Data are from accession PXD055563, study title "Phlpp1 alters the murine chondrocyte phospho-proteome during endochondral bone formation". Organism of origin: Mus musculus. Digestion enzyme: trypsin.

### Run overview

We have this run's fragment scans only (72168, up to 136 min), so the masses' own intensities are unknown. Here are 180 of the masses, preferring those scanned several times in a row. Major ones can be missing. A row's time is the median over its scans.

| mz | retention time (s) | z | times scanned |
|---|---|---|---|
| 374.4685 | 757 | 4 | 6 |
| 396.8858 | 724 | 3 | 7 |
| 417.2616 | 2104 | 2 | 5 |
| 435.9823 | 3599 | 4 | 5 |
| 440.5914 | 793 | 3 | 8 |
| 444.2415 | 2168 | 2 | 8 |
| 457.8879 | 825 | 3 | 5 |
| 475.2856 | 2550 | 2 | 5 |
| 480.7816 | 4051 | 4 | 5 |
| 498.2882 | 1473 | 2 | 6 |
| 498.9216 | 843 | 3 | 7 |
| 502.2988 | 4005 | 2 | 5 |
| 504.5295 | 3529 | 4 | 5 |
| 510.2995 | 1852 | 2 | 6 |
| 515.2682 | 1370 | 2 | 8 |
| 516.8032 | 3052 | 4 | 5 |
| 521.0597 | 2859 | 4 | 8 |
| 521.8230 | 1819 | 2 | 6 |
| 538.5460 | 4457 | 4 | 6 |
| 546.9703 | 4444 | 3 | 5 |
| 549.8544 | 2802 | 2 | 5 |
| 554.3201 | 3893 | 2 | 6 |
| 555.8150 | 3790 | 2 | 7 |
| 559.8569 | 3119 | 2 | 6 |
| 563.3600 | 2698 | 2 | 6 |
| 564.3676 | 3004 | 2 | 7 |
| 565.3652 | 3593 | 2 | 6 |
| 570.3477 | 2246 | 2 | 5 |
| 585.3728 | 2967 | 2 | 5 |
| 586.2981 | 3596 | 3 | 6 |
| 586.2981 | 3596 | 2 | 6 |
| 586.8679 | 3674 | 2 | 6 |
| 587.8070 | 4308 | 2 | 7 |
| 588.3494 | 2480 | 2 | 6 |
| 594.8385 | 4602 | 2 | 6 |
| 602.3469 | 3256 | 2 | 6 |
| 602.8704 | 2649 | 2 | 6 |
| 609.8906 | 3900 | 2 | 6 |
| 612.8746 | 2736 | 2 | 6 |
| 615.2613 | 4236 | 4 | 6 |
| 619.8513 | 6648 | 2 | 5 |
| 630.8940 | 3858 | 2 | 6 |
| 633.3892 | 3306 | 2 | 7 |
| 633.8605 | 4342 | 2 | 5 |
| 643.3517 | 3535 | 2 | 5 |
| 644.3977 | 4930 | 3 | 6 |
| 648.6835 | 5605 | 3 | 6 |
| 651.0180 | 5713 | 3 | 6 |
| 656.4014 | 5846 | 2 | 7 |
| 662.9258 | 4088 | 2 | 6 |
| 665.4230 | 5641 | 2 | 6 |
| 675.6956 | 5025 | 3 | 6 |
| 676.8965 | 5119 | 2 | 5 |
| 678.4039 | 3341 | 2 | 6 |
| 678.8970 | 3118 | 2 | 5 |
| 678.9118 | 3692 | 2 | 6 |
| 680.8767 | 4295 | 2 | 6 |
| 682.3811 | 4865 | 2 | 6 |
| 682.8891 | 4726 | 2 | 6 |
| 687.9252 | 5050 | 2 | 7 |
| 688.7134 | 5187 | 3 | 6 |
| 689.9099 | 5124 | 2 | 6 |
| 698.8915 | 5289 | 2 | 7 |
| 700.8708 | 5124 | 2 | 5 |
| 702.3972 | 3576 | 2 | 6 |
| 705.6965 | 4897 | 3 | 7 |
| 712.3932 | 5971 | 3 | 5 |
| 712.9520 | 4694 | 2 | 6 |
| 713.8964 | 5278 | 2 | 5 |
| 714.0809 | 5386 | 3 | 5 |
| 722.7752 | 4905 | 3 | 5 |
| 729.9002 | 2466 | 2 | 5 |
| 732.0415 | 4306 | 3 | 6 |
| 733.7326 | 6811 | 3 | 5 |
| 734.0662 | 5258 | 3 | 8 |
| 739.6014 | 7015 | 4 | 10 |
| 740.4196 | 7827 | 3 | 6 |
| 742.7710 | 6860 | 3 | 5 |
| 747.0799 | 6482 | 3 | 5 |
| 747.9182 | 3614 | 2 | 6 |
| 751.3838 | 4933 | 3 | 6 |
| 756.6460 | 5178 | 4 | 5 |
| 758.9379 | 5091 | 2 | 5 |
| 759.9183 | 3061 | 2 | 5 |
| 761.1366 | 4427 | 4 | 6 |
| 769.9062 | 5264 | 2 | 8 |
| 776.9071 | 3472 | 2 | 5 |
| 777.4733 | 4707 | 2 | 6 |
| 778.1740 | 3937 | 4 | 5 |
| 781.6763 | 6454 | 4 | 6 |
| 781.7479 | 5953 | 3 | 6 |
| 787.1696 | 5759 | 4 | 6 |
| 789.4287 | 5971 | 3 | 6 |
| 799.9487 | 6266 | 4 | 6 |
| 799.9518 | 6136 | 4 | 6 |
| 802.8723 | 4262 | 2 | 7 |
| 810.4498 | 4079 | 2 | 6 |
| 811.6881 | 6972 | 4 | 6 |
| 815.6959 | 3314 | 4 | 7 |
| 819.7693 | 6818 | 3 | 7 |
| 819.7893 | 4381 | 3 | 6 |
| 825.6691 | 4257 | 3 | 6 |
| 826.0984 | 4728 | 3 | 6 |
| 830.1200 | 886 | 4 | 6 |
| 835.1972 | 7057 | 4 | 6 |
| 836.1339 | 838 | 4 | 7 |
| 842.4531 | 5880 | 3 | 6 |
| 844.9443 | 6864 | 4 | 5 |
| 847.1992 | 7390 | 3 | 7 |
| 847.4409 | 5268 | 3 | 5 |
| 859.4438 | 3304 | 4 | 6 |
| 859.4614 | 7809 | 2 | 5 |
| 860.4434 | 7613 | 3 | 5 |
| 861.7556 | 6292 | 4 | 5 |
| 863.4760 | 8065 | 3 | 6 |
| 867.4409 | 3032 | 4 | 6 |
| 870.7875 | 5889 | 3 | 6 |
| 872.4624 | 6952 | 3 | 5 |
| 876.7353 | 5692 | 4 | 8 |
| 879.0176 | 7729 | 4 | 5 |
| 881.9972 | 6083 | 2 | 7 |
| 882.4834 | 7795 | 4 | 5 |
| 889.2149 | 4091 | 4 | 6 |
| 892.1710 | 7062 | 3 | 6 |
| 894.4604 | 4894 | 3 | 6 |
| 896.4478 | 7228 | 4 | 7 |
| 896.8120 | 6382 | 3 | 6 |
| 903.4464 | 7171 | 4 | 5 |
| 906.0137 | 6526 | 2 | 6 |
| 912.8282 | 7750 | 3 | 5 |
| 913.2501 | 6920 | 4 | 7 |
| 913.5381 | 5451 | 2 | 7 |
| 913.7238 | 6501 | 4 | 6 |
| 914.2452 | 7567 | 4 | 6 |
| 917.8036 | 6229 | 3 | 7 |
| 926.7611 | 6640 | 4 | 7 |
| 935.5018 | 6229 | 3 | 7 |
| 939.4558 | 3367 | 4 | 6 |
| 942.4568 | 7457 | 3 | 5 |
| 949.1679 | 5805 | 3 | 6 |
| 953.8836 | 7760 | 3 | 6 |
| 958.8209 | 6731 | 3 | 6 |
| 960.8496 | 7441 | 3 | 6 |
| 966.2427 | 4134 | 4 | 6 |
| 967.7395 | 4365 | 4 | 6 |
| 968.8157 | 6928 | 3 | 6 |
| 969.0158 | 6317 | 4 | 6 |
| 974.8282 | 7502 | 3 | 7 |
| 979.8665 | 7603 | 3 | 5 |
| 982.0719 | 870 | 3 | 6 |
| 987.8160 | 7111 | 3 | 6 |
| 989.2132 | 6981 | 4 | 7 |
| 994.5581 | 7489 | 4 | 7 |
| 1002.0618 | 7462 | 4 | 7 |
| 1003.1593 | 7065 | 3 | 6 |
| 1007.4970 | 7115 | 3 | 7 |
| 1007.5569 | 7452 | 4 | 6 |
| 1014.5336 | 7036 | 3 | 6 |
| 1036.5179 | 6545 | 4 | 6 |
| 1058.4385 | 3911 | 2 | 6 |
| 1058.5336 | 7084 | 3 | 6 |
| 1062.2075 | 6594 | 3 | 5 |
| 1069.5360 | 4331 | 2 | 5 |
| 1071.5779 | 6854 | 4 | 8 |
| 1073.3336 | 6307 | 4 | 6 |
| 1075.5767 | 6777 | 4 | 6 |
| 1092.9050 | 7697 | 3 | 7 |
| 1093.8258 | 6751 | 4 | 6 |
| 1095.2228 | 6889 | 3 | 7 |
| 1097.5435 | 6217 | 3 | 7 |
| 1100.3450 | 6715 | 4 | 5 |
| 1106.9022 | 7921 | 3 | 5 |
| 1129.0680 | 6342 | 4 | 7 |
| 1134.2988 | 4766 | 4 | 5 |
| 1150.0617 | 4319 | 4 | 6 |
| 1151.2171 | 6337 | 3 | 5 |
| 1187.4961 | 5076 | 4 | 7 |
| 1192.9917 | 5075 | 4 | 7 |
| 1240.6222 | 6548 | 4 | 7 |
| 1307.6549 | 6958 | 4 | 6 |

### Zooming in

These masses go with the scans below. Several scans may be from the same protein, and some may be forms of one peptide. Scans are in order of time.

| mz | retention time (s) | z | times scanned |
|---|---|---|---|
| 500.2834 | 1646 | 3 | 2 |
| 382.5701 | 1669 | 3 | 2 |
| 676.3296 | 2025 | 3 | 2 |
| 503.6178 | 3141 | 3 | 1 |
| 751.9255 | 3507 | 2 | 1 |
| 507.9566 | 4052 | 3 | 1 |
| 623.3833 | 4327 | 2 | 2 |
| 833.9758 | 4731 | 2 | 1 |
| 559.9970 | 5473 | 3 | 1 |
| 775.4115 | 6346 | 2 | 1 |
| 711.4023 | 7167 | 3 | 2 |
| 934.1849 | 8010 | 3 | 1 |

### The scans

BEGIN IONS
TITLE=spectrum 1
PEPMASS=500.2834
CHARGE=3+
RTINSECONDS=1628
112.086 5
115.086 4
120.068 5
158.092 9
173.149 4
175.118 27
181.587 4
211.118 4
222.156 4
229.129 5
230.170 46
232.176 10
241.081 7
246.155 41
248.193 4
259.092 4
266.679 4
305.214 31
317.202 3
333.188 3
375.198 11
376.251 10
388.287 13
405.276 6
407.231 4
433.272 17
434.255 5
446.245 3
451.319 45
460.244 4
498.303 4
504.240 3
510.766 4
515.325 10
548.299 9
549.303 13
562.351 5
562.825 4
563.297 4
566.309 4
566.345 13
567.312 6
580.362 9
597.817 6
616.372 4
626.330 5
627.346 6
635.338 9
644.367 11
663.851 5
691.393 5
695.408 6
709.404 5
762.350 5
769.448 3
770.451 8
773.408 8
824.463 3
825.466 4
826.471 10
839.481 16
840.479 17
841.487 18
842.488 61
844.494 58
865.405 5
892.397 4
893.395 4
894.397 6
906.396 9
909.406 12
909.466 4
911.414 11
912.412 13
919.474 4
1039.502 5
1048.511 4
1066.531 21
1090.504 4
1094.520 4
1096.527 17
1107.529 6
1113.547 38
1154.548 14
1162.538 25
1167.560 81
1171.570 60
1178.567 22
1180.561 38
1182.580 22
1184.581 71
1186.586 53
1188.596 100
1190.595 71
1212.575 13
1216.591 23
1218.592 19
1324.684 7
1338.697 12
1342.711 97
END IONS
Peak labels: y1 +R 175.118; y2 +A 246.155; y3 +E 375.198; y4 +E 504.240; b1 +[TMTpro]-E 434.255; b2 +E 563.297; b3²⁺ +K[TMTpro] 498.303; b4²⁺ +E 562.825; b5²⁺ +E 627.346; y1-NH3 158.092; y2-NH3 229.129; R-NH3 immonium 112.086; tag ion 305.214
First choice: [TMTpro]-EEK[TMTpro]EEAR
Estimated probability: 90%

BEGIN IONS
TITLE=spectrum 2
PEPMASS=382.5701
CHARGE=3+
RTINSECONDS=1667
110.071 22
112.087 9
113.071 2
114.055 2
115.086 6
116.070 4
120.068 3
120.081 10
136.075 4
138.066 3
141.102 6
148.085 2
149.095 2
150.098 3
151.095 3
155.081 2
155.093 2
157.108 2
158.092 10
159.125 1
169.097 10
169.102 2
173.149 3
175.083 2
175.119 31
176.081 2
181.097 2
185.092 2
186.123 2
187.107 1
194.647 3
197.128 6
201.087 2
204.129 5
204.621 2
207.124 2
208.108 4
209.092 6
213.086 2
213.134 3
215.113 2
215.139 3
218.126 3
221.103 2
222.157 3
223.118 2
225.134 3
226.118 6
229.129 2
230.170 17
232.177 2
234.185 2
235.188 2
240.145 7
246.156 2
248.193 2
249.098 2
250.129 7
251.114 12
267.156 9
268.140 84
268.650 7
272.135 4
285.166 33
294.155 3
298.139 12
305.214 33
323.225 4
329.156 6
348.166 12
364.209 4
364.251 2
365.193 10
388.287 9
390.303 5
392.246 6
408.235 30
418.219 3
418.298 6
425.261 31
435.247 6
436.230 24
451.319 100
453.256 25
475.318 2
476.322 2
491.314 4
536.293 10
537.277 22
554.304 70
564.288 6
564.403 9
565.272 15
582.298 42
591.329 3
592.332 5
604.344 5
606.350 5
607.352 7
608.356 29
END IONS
Peak labels: y1 +K[TMTpro] 451.319; y2 +I 564.403; b2 +QR 285.166; b4 +PA 453.256; b5 +E 582.298; b2-H2O 267.156; b2-NH3 268.140; b3-H2O 364.209; b3-NH3 365.193; b4-H2O 435.247; b4-NH3 436.230; b4-H2O²⁺ 218.126; b5-H2O 564.288; b5-NH3 565.272; a4 425.261; a5 554.304; PAE internal 298.139; R-NH3 immonium 112.087; tag ion 305.214
First choice: QRPAEIK[TMTpro]
Estimated probability: 95%

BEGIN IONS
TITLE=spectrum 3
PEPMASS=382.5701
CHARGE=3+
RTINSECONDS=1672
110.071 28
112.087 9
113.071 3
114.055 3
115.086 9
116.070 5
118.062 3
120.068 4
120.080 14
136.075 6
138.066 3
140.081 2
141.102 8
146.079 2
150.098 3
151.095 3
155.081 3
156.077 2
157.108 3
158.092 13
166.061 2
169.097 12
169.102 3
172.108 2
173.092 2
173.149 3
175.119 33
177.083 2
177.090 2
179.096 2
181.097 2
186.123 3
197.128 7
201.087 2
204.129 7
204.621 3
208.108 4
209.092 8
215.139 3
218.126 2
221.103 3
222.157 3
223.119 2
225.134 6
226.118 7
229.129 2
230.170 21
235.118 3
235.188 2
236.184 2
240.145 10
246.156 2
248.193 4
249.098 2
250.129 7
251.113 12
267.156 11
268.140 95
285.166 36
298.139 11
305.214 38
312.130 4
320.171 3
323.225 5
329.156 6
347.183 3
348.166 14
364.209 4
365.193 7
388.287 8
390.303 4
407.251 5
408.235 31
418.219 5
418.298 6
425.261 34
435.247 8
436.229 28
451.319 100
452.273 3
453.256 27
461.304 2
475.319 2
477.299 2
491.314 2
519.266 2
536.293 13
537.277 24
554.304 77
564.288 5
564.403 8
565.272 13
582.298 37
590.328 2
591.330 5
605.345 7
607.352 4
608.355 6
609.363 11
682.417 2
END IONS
The same precursor as scan 2 and at about the same time. Shared peaks include that scan's b2, b4, b5, y1 and y2.
Peak labels: y1 +K[TMTpro] 451.319; y2 +I 564.403; b2 +QR 285.166; b4 +PA 453.256; b5 +E 582.298; b2-H2O 267.156; b2-NH3 268.140; b3-H2O 364.209; b3-NH3 365.193; b4-H2O 435.247; b4-NH3 436.229; b4-H2O²⁺ 218.126; b5-H2O 564.288; b5-NH3 565.272; a4 425.261; a5 554.304; PAE internal 298.139; R-NH3 immonium 112.087; tag ion 305.214
First choice: QRPAEIK[TMTpro]
Estimated probability: 95%

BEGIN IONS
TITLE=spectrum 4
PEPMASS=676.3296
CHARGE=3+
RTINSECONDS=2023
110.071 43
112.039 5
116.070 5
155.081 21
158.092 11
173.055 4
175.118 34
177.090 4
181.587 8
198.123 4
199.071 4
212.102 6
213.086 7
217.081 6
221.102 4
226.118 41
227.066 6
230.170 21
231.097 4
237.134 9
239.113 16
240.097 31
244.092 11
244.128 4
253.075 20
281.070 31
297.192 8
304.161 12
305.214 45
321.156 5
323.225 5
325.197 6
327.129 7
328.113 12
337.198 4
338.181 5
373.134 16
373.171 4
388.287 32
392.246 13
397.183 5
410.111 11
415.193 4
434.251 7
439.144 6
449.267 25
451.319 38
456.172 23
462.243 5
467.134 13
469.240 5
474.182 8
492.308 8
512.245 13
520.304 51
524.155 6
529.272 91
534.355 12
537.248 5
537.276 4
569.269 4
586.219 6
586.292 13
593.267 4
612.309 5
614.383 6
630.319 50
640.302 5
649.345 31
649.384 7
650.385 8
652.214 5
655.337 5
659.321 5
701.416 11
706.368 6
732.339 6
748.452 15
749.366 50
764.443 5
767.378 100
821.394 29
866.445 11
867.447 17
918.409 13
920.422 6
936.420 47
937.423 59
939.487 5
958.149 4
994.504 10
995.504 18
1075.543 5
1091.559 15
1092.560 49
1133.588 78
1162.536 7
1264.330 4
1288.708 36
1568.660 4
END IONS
Peak labels: y1 +R 175.118; y2 +E 304.161; y4 +PQ 529.272; y5 +T 630.319; y6 +H 767.378; y7 +V 866.445; y8²⁺ +A 469.240; y9 +G 994.504; y10 +P 1091.559; b1 +[TMTpro]-S 392.246; b2 +G 449.267; b3 +A 520.304; b4 +E 649.345; b5 +G 706.368; b6 +D 821.394; b7 +D 936.420; y1-NH3 158.092; y3-NH3 415.193; y4-NH3 512.245; y5-H2O 612.309; y6-H2O 749.366; y10-H2O²⁺ 537.276; b7-H2O 918.409; a3 492.308; PG internal 155.081; GD internal 173.055; PQ-CO internal 198.123; DP internal 213.086; HT-H2O internal 221.102; PQ internal 226.118; VH internal 237.134; HT internal 239.113; DDP internal 328.113; VHT internal 338.181; AEGD internal 373.134; PGAVH internal 462.243; H immonium 110.071; tag ion 305.214
First choice: [TMTpro]-SGAEGDDPGAVHTPQER
Estimated probability: 99%

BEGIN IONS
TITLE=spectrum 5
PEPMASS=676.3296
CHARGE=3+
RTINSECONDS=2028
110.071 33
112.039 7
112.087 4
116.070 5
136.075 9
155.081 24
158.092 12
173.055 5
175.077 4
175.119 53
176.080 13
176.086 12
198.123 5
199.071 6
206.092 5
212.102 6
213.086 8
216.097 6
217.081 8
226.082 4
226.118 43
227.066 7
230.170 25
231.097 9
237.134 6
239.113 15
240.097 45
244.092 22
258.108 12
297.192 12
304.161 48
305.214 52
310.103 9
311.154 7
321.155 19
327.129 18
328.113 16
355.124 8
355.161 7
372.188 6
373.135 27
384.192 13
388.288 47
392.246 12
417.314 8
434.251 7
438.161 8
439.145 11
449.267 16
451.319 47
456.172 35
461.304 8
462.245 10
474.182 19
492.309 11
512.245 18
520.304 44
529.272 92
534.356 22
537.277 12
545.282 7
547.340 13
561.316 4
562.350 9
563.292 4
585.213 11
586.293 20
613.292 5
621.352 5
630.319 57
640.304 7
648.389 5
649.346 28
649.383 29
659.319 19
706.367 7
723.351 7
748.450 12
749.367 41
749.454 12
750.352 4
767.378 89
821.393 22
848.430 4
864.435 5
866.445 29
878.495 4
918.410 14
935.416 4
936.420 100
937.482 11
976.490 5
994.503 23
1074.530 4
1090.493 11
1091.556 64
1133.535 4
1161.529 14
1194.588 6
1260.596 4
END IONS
The same precursor as scan 4 and at about the same time. Shared peaks include that scan's y1, y2, y4, y5, y6, y7, y9 and y10.
Peak labels: y1 +R 175.119; y2 +E 304.161; y4 +PQ 529.272; y5 +T 630.319; y6 +H 767.378; y6²⁺ 384.192; y7 +V 866.445; y8 +A 937.482; y9 +G 994.503; y10 +P 1091.556; b1 +[TMTpro]-S 392.246; b2 +G 449.267; b3 +A 520.304; b4 +E 649.346; b5 +G 706.367; b6 +D 821.393; b7 +D 936.420; b9 +PG 1090.493; b10 +A 1161.529; b11 +V 1260.596; y1-NH3 158.092; y4-NH3 512.245; y5-NH3 613.292; y6-H2O 749.367; y6-NH3 750.352; y7-H2O 848.430; y9-H2O 976.490; y10-NH3 1074.530; y10-H2O²⁺ 537.277; b7-H2O 918.410; a3 492.309; a4 621.352; a10 1133.535; PG internal 155.081; GD internal 173.055; PQ-CO internal 198.123; DP internal 213.086; PQ internal 226.118; VH internal 237.134; HT internal 239.113; QE-H2O internal 240.097; QE internal 258.108; DDP internal 328.113; PQE internal 355.161; AEGD internal 373.135; PGAVH internal 462.245; PGAVHT internal 563.292; H immonium 110.071; R-NH3 immonium 112.087; tag ion 305.214
First choice: [TMTpro]-SGAEGDDPGAVHTPQER
Estimated probability: 99%

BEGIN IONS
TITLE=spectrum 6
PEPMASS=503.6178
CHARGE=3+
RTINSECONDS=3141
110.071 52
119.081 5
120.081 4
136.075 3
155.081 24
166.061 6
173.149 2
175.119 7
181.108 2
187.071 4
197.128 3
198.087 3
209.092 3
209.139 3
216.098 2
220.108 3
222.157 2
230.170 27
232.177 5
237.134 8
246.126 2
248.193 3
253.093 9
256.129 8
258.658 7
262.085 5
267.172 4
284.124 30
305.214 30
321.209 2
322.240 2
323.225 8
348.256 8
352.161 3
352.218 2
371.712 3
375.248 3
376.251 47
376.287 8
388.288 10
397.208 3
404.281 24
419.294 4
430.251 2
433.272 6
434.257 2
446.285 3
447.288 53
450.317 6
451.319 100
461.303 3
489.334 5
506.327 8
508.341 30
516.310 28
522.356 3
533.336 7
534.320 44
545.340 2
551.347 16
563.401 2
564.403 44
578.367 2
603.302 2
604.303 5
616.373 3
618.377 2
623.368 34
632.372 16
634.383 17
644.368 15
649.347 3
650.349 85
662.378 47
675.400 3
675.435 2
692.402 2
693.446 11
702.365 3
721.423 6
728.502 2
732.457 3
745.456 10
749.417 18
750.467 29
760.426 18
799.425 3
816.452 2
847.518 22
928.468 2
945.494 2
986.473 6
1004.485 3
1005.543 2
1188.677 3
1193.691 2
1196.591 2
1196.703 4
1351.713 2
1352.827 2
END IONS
Peak labels: y1 +K[TMTpro] 451.319; y2 +G 508.341; y3 +D 623.368; y4 +H 760.426; y5²⁺ +V 430.251; b1 +[TMTpro]-V 404.281; b3 +MD 650.349; b4 +V 749.417; y4-H2O²⁺ 371.712; a1 376.287; a4 721.423; DVH internal 352.161; H immonium 110.071; tag ion 305.214
First choice: [TMTpro]-VMDVHDGK[TMTpro]
Estimated probability: 99%

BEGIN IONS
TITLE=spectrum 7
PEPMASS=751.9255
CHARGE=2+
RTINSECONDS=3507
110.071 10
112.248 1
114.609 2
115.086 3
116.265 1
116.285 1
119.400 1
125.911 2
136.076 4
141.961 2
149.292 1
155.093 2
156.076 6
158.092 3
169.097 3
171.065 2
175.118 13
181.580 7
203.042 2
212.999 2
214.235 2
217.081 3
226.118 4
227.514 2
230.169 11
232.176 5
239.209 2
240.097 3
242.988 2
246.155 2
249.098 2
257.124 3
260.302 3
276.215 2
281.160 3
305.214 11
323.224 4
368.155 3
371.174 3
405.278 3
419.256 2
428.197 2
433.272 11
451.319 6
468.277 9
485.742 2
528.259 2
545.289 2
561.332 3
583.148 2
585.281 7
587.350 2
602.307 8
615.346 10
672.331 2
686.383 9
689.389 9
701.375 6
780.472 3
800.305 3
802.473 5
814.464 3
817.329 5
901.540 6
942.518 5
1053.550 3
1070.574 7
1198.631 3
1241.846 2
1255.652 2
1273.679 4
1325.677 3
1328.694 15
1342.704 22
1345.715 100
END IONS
Peak labels: y1 +R 175.118; y2 +A 246.155; y5 +PAM 545.289; y6 +G 602.307; y7 +V 701.375; y8 +L 814.464; y9 +Q 942.518; y10 +Q 1070.574; b1 +[TMTpro]-Q 433.272; b2 +Q 561.332; b3 +Q 689.389; b4 +L 802.473; b5 +V 901.540; y1-NH3 158.092; y5-NH3 528.259; y6-NH3 585.281; y10-NH3 1053.550; a1 405.278; GPA internal 226.118; PAMA internal 371.174; tag ion 305.214
First choice: [TMTpro]-QQQLVGPAMAR
Estimated probability: 99%

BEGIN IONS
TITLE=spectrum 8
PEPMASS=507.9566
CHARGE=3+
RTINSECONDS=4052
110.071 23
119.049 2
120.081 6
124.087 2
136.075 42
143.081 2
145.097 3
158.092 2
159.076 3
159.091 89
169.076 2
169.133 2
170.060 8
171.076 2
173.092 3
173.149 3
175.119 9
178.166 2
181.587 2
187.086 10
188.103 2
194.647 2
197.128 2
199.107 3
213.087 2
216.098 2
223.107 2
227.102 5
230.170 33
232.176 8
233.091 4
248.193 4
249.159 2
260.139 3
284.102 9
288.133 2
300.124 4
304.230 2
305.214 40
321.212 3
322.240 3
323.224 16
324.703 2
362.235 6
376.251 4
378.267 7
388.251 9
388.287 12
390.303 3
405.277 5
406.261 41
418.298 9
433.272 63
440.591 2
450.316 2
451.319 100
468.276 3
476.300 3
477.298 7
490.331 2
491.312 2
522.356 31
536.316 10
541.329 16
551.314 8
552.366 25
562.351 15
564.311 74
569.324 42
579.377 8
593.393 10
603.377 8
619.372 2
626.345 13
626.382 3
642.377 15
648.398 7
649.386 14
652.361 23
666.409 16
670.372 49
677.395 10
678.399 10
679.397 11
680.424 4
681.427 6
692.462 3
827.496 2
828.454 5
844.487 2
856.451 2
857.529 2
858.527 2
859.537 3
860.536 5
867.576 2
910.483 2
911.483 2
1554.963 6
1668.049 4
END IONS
Peak labels: y1 +K[TMTpro] 451.319; y2 +T 552.366; y3 +N 666.409; b1 +[TMTpro]-T 406.261; b2 +Y 569.324; b3 +T 670.372; b4 +W 856.451; y3-H2O 648.398; y3-NH3 649.386; y3-H2O²⁺ 324.703; b2-H2O 551.314; b3-H2O 652.361; a1 378.267; a2 541.329; a3 642.377; a4 828.454; NT-CO internal 188.103; NT internal 216.098; TW-CO internal 260.139; TW internal 288.133; Y immonium 136.075; W immonium 159.091; tag ion 305.214
First choice: [TMTpro]-TYTWNTK[TMTpro]
Estimated probability: 99%

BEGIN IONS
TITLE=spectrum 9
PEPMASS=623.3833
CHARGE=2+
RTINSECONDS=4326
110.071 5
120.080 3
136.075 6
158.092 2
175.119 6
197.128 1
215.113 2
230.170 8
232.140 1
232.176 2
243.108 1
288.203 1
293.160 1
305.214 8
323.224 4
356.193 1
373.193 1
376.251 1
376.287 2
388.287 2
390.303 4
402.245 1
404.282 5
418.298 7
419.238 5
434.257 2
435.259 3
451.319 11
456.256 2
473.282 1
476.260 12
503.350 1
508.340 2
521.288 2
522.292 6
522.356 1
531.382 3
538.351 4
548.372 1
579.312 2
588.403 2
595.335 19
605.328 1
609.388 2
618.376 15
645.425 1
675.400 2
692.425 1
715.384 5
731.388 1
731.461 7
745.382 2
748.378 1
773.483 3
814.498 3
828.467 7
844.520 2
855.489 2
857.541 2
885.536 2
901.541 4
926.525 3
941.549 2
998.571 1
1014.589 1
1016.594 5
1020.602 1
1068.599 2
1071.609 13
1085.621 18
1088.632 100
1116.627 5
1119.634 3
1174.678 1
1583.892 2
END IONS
Peak labels: y1 +R 175.119; y2 +G 232.140; y4 +GL 402.245; y5 +A 473.282; y8 +GGQ 715.384; y9 +L 828.467; b1 +[TMTpro]-L 418.298; b2 +L 531.382; b3 +G 588.403; b4 +G 645.425; b5 +Q 773.483; b6 +A 844.520; b7 +G 901.541; y1-NH3 158.092; y2-NH3 215.113; y5-NH3 456.256; a1 390.303; tag ion 305.214
First choice: [TMTpro]-LLGGQAGLGR
Estimated probability: 90%

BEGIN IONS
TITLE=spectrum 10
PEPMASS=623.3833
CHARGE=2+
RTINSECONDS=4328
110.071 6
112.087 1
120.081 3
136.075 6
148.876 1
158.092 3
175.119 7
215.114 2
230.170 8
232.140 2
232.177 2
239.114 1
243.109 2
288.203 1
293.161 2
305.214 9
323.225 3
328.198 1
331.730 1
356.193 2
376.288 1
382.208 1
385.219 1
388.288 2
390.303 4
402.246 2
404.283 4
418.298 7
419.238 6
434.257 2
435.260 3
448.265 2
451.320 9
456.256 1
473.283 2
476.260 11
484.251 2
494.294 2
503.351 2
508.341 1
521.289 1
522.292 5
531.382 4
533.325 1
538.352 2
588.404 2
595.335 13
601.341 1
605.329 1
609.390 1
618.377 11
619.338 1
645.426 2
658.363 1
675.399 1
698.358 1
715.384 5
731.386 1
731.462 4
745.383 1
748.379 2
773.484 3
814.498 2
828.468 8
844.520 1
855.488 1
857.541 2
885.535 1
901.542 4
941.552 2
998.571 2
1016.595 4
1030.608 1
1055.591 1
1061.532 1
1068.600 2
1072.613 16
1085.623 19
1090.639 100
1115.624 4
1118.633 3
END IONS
The same precursor as scan 9 and at about the same time. Shared peaks include that scan's b6, b7, y1, y2, y4, y5, y8 and y9.
Peak labels: y1 +R 175.119; y2 +G 232.140; y4 +GL 402.246; y5 +A 473.283; y6 +Q 601.341; y7 +G 658.363; y8 +G 715.384; y9 +L 828.468; b1 +[TMTpro]-L 418.298; b2 +L 531.382; b3 +G 588.404; b4 +G 645.426; b5 +Q 773.484; b6 +A 844.520; b7 +G 901.542; y1-NH3 158.092; y2-NH3 215.114; y3-NH3 328.198; y4-NH3 385.219; y5-NH3 456.256; y8-NH3 698.358; a1 390.303; R-NH3 immonium 112.087; tag ion 305.214
First choice: [TMTpro]-LLGGQAGLGR
Estimated probability: 99%

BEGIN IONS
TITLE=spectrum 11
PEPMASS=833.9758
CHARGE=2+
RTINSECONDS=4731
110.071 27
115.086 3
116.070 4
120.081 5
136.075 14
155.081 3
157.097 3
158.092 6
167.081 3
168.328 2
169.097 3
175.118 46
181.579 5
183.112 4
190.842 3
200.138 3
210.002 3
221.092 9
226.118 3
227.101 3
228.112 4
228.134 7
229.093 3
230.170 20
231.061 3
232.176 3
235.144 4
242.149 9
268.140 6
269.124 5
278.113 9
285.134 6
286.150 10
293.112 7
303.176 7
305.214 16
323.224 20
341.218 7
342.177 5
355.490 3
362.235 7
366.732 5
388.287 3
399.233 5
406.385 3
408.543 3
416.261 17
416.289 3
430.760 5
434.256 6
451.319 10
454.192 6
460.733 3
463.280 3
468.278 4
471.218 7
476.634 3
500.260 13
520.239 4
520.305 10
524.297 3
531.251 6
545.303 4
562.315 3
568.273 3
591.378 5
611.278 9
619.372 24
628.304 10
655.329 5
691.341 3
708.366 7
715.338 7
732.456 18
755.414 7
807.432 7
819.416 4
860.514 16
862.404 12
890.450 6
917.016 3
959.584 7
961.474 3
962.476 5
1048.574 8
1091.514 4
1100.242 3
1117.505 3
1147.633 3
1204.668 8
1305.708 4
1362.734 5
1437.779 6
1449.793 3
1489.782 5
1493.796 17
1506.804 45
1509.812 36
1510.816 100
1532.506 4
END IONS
Peak labels: y1 +R 175.118; y2 +Q 303.176; y3 +I 416.261; y4 +E 545.303; y5 +Y 708.366; y6 +V 807.432; y8 +IQ 1048.574; y9 +V 1147.633; y10 +G 1204.668; y11 +T 1305.708; b1 +[TMTpro]-G 362.235; b2 +T 463.280; b3 +G 520.305; b4 +V 619.372; b5 +I 732.456; b6 +Q 860.514; b7 +V 959.584; y1-NH3 158.092; y2-NH3 286.150; y3-NH3 399.233; y5-NH3 691.341; a4 591.378; VIQ internal 341.218; QVYE internal 520.239; Y immonium 136.075; tag ion 305.214
First choice: [TMTpro]-GTGVIQVYEIQR
Estimated probability: 99%

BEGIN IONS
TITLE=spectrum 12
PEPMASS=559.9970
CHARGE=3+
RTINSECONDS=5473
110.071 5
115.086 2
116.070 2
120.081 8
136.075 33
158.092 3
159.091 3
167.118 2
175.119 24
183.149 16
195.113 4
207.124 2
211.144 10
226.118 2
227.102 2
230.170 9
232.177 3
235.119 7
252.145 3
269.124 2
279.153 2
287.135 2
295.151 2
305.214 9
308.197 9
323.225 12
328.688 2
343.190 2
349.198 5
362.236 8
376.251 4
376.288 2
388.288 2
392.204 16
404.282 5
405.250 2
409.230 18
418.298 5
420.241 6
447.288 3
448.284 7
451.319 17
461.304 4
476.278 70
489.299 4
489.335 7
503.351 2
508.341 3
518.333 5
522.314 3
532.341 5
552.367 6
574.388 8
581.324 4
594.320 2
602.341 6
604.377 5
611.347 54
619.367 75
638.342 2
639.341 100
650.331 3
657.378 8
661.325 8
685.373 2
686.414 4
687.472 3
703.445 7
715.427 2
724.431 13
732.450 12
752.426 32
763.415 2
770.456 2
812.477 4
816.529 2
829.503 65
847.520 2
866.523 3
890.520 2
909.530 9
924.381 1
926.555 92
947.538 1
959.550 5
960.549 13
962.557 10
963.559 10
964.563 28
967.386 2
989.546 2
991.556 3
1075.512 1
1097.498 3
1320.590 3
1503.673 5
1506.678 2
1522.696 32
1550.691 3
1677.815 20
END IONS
Peak labels: y1 +R 175.119; y3 +PH 409.230; y4 +L 522.314; y5 +P 619.367; y6 +L 732.450; y7 +P 829.503; y8 +P 926.555; b1 +[TMTpro]-G 362.236; b2 +N 476.278; b3 +Y 639.341; b4 +L 752.426; y1-NH3 158.092; y2-NH3 295.151; y3-NH3 392.204; y5-NH3 602.341; y6-NH3 715.427; y7-NH3 812.477; y8-NH3 909.530; a2 448.284; a3 611.347; a4 724.431; PP-CO internal 167.118; LP-CO internal 183.149; PP internal 195.113; PH-CO internal 207.124; LP internal 211.144; PH internal 235.119; LPP internal 308.197; PPLP internal 405.250; PPLPL internal 518.333; H immonium 110.071; Y immonium 136.075; tag ion 305.214
First choice: [TMTpro]-GNYLPPLPLPHR
Estimated probability: 99%

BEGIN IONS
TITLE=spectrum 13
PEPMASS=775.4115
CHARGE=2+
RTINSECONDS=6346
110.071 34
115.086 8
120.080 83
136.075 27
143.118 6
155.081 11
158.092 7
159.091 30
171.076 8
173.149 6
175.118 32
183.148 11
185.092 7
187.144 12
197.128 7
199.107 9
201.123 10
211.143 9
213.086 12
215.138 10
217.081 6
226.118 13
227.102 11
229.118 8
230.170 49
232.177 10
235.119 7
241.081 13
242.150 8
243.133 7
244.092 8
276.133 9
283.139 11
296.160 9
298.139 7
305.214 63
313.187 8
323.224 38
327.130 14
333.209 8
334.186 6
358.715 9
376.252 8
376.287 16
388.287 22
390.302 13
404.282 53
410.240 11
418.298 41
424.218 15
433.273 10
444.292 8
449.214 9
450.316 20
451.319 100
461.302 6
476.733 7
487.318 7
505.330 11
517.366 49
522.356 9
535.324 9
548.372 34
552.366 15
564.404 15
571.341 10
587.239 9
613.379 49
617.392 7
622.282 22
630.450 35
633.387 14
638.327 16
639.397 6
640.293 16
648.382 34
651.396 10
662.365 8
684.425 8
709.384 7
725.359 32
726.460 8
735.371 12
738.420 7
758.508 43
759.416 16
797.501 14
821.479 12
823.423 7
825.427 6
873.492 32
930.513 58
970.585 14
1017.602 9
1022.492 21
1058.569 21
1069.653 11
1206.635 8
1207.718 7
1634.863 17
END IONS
Peak labels: nothing assigned
First choice: not identified

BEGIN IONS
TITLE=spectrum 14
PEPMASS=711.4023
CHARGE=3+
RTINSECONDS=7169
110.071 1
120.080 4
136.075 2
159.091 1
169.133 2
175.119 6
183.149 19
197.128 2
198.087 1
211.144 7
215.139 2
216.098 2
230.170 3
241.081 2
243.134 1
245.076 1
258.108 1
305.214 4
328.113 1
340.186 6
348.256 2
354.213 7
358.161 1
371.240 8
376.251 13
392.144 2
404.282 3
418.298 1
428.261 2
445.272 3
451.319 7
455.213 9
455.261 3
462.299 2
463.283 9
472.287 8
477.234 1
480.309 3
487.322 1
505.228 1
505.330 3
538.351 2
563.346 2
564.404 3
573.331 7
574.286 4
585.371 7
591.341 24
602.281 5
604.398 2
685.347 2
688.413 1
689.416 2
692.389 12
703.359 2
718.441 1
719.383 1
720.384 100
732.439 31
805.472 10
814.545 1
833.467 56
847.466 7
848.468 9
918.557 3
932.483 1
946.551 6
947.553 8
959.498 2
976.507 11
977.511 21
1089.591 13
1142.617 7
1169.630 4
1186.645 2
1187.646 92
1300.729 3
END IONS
Peak labels: y1 +R 175.119; y3 +PV 371.240; y4 +T 472.287; y5 +I 585.371; y6 +F 732.439; y7 +D 847.466; y8 +E 976.507; y9 +I 1089.591; y10 +P 1186.645; b1 +[TMTpro]-A 376.251; b2 +S 463.283; b3 +Q 591.341; b4 +E 720.384; b5 +L 833.467; b6 +I 946.551; y3-NH3 354.213; y4-NH3 455.261; b2-H2O 445.272; b3-H2O 573.331; b4-NH3 703.359; a1 348.256; a3 563.346; a4 692.389; a5 805.472; a6 918.557; PV-CO internal 169.133; IP-CO internal 183.149; PV internal 197.128; SQ-H2O internal 198.087; IP internal 211.144; IT internal 215.139; SQ internal 216.098; EL internal 243.134; ED internal 245.076; QE internal 258.108; PIE internal 340.186; IED internal 358.161; EDF internal 392.144; PIED internal 455.213; DFIT internal 477.234; IEDF internal 505.228; PIEDF internal 602.281; F immonium 120.080; tag ion 305.214
First choice: [TMTpro]-ASQELIPIEDFITPVR
Estimated probability: 99%

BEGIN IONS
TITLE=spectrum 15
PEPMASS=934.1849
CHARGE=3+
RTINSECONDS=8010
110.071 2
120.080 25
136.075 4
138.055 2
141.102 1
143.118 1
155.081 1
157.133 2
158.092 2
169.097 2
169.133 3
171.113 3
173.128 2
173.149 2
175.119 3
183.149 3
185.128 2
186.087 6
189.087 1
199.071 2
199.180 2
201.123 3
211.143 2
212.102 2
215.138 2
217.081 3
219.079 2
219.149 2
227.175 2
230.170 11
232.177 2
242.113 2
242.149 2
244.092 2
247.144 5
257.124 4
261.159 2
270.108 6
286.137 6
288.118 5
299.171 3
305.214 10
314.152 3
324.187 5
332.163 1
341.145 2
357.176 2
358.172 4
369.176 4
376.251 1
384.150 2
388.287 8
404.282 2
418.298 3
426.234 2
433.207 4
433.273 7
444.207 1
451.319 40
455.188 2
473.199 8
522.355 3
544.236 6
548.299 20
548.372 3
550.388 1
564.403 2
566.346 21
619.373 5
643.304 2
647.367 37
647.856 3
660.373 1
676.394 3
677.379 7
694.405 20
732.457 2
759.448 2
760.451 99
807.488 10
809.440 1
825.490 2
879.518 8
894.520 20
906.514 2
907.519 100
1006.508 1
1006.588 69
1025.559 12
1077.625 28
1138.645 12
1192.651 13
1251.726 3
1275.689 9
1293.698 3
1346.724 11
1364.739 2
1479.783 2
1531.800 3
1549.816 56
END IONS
Peak labels: y1 +K[TMTpro] 451.319; y2 +D 566.346; y3 +Q 694.405; y4 +L 807.488; y5 +S 894.520; y6 +M 1025.559; y7 +L 1138.645; y8 +I 1251.726; b1 +[TMTpro]-Q 433.273; b2 +D 548.299; b3 +V 647.367; b4 +I 760.451; b5 +F 907.519; b6 +V 1006.588; b7 +A 1077.625; b8 +D 1192.651; b9 +T 1293.698; b10 +A 1364.739; b12 +NA 1549.816; y3-H2O 676.394; y3-NH3 677.379; b9-H2O 1275.689; b10-H2O 1346.724; b12-H2O 1531.800; a3 619.373; a4 732.457; VA-CO internal 143.118; AI-CO internal 157.133; AN-CO internal 158.092; VA internal 171.113; SL-CO internal 173.128; AI internal 185.128; AN internal 186.087; DT-CO internal 189.087; DT-H2O internal 199.071; IL-CO internal 199.180; SL internal 201.123; DT internal 217.081; MS internal 219.079; FV-CO internal 219.149; IL internal 227.175; LQ internal 242.149; QD internal 244.092; FV internal 247.144; ANA internal 257.124; IF internal 261.159; ADT-H2O internal 270.108; ADT internal 288.118; NAI internal 299.171; LMS-H2O internal 314.152; LMS internal 332.163; LQD internal 357.176; TANA internal 358.172; FVAD internal 433.207; SLQD internal 444.207; F immonium 120.080; tag ion 305.214
First choice: [TMTpro]-QDVIFVADTANAILMSLQDK[TMTpro]
Estimated probability: 99%

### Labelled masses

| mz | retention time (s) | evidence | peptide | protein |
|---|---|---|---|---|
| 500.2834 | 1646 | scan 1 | [TMTpro]-EEK[TMTpro]EEAR | Prpf40a (or a close relative) |
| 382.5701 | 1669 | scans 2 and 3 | QRPAEIK[TMTpro] | KRT14 of Homo sapiens (or a close relative), a contaminant |
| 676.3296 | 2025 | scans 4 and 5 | [TMTpro]-SGAEGDDPGAVHTPQER | Heatr6 |
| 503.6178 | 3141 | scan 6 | [TMTpro]-VMDVHDGK[TMTpro] | KRT14 of Homo sapiens (or a close relative), a contaminant |
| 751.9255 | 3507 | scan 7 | [TMTpro]-QQQLVGPAMAR | Emilin1 |
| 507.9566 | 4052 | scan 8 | [TMTpro]-TYTWNTK[TMTpro] | Prpf40a |
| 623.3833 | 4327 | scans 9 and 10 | [TMTpro]-LLGGQAGLGR | Emilin1 |
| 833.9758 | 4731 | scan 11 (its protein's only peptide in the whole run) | [TMTpro]-GTGVIQVYEIQR | Dnaaf10 (rests on one peptide) |
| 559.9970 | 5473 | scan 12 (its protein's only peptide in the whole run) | [TMTpro]-GNYLPPLPLPHR | Mrpl17 (rests on one peptide) |
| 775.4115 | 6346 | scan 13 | unknown | - |
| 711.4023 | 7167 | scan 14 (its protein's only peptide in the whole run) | [TMTpro]-ASQELIPIEDFITPVR | Mrpl40 (rests on one peptide) |
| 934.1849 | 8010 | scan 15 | [TMTpro]-QDVIFVADTANAILMSLQDK[TMTpro] | Heatr6 |

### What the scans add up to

- Scans 1 and 8: 2 peptides of Pre-mRNA-processing factor 40 homolog A (Prpf40a, Q9R1C7). These scans cover residues 383-389 and 447-453 of its 953 residues. 1 of the peptides could also come from a close relative.
- Scans 2, 3 and 6: 2 peptides of Keratin, type I cytoskeletal 14 (KRT14, P02533, Homo sapiens), a common contaminant. These scans cover residues 154-160 and 452-459 of its 472 residues.
- Scans 4, 5 and 15: 2 peptides of HEAT repeat-containing protein 6 (Heatr6, Q6P1G0). These scans cover residues 852-871 and 1115-1131 of its 1184 residues.
- Scans 7, 9 and 10: 2 peptides of EMILIN-1 (Emilin1, Q99K41). These scans cover residues 338-348 and 780-789 of its 1017 residues.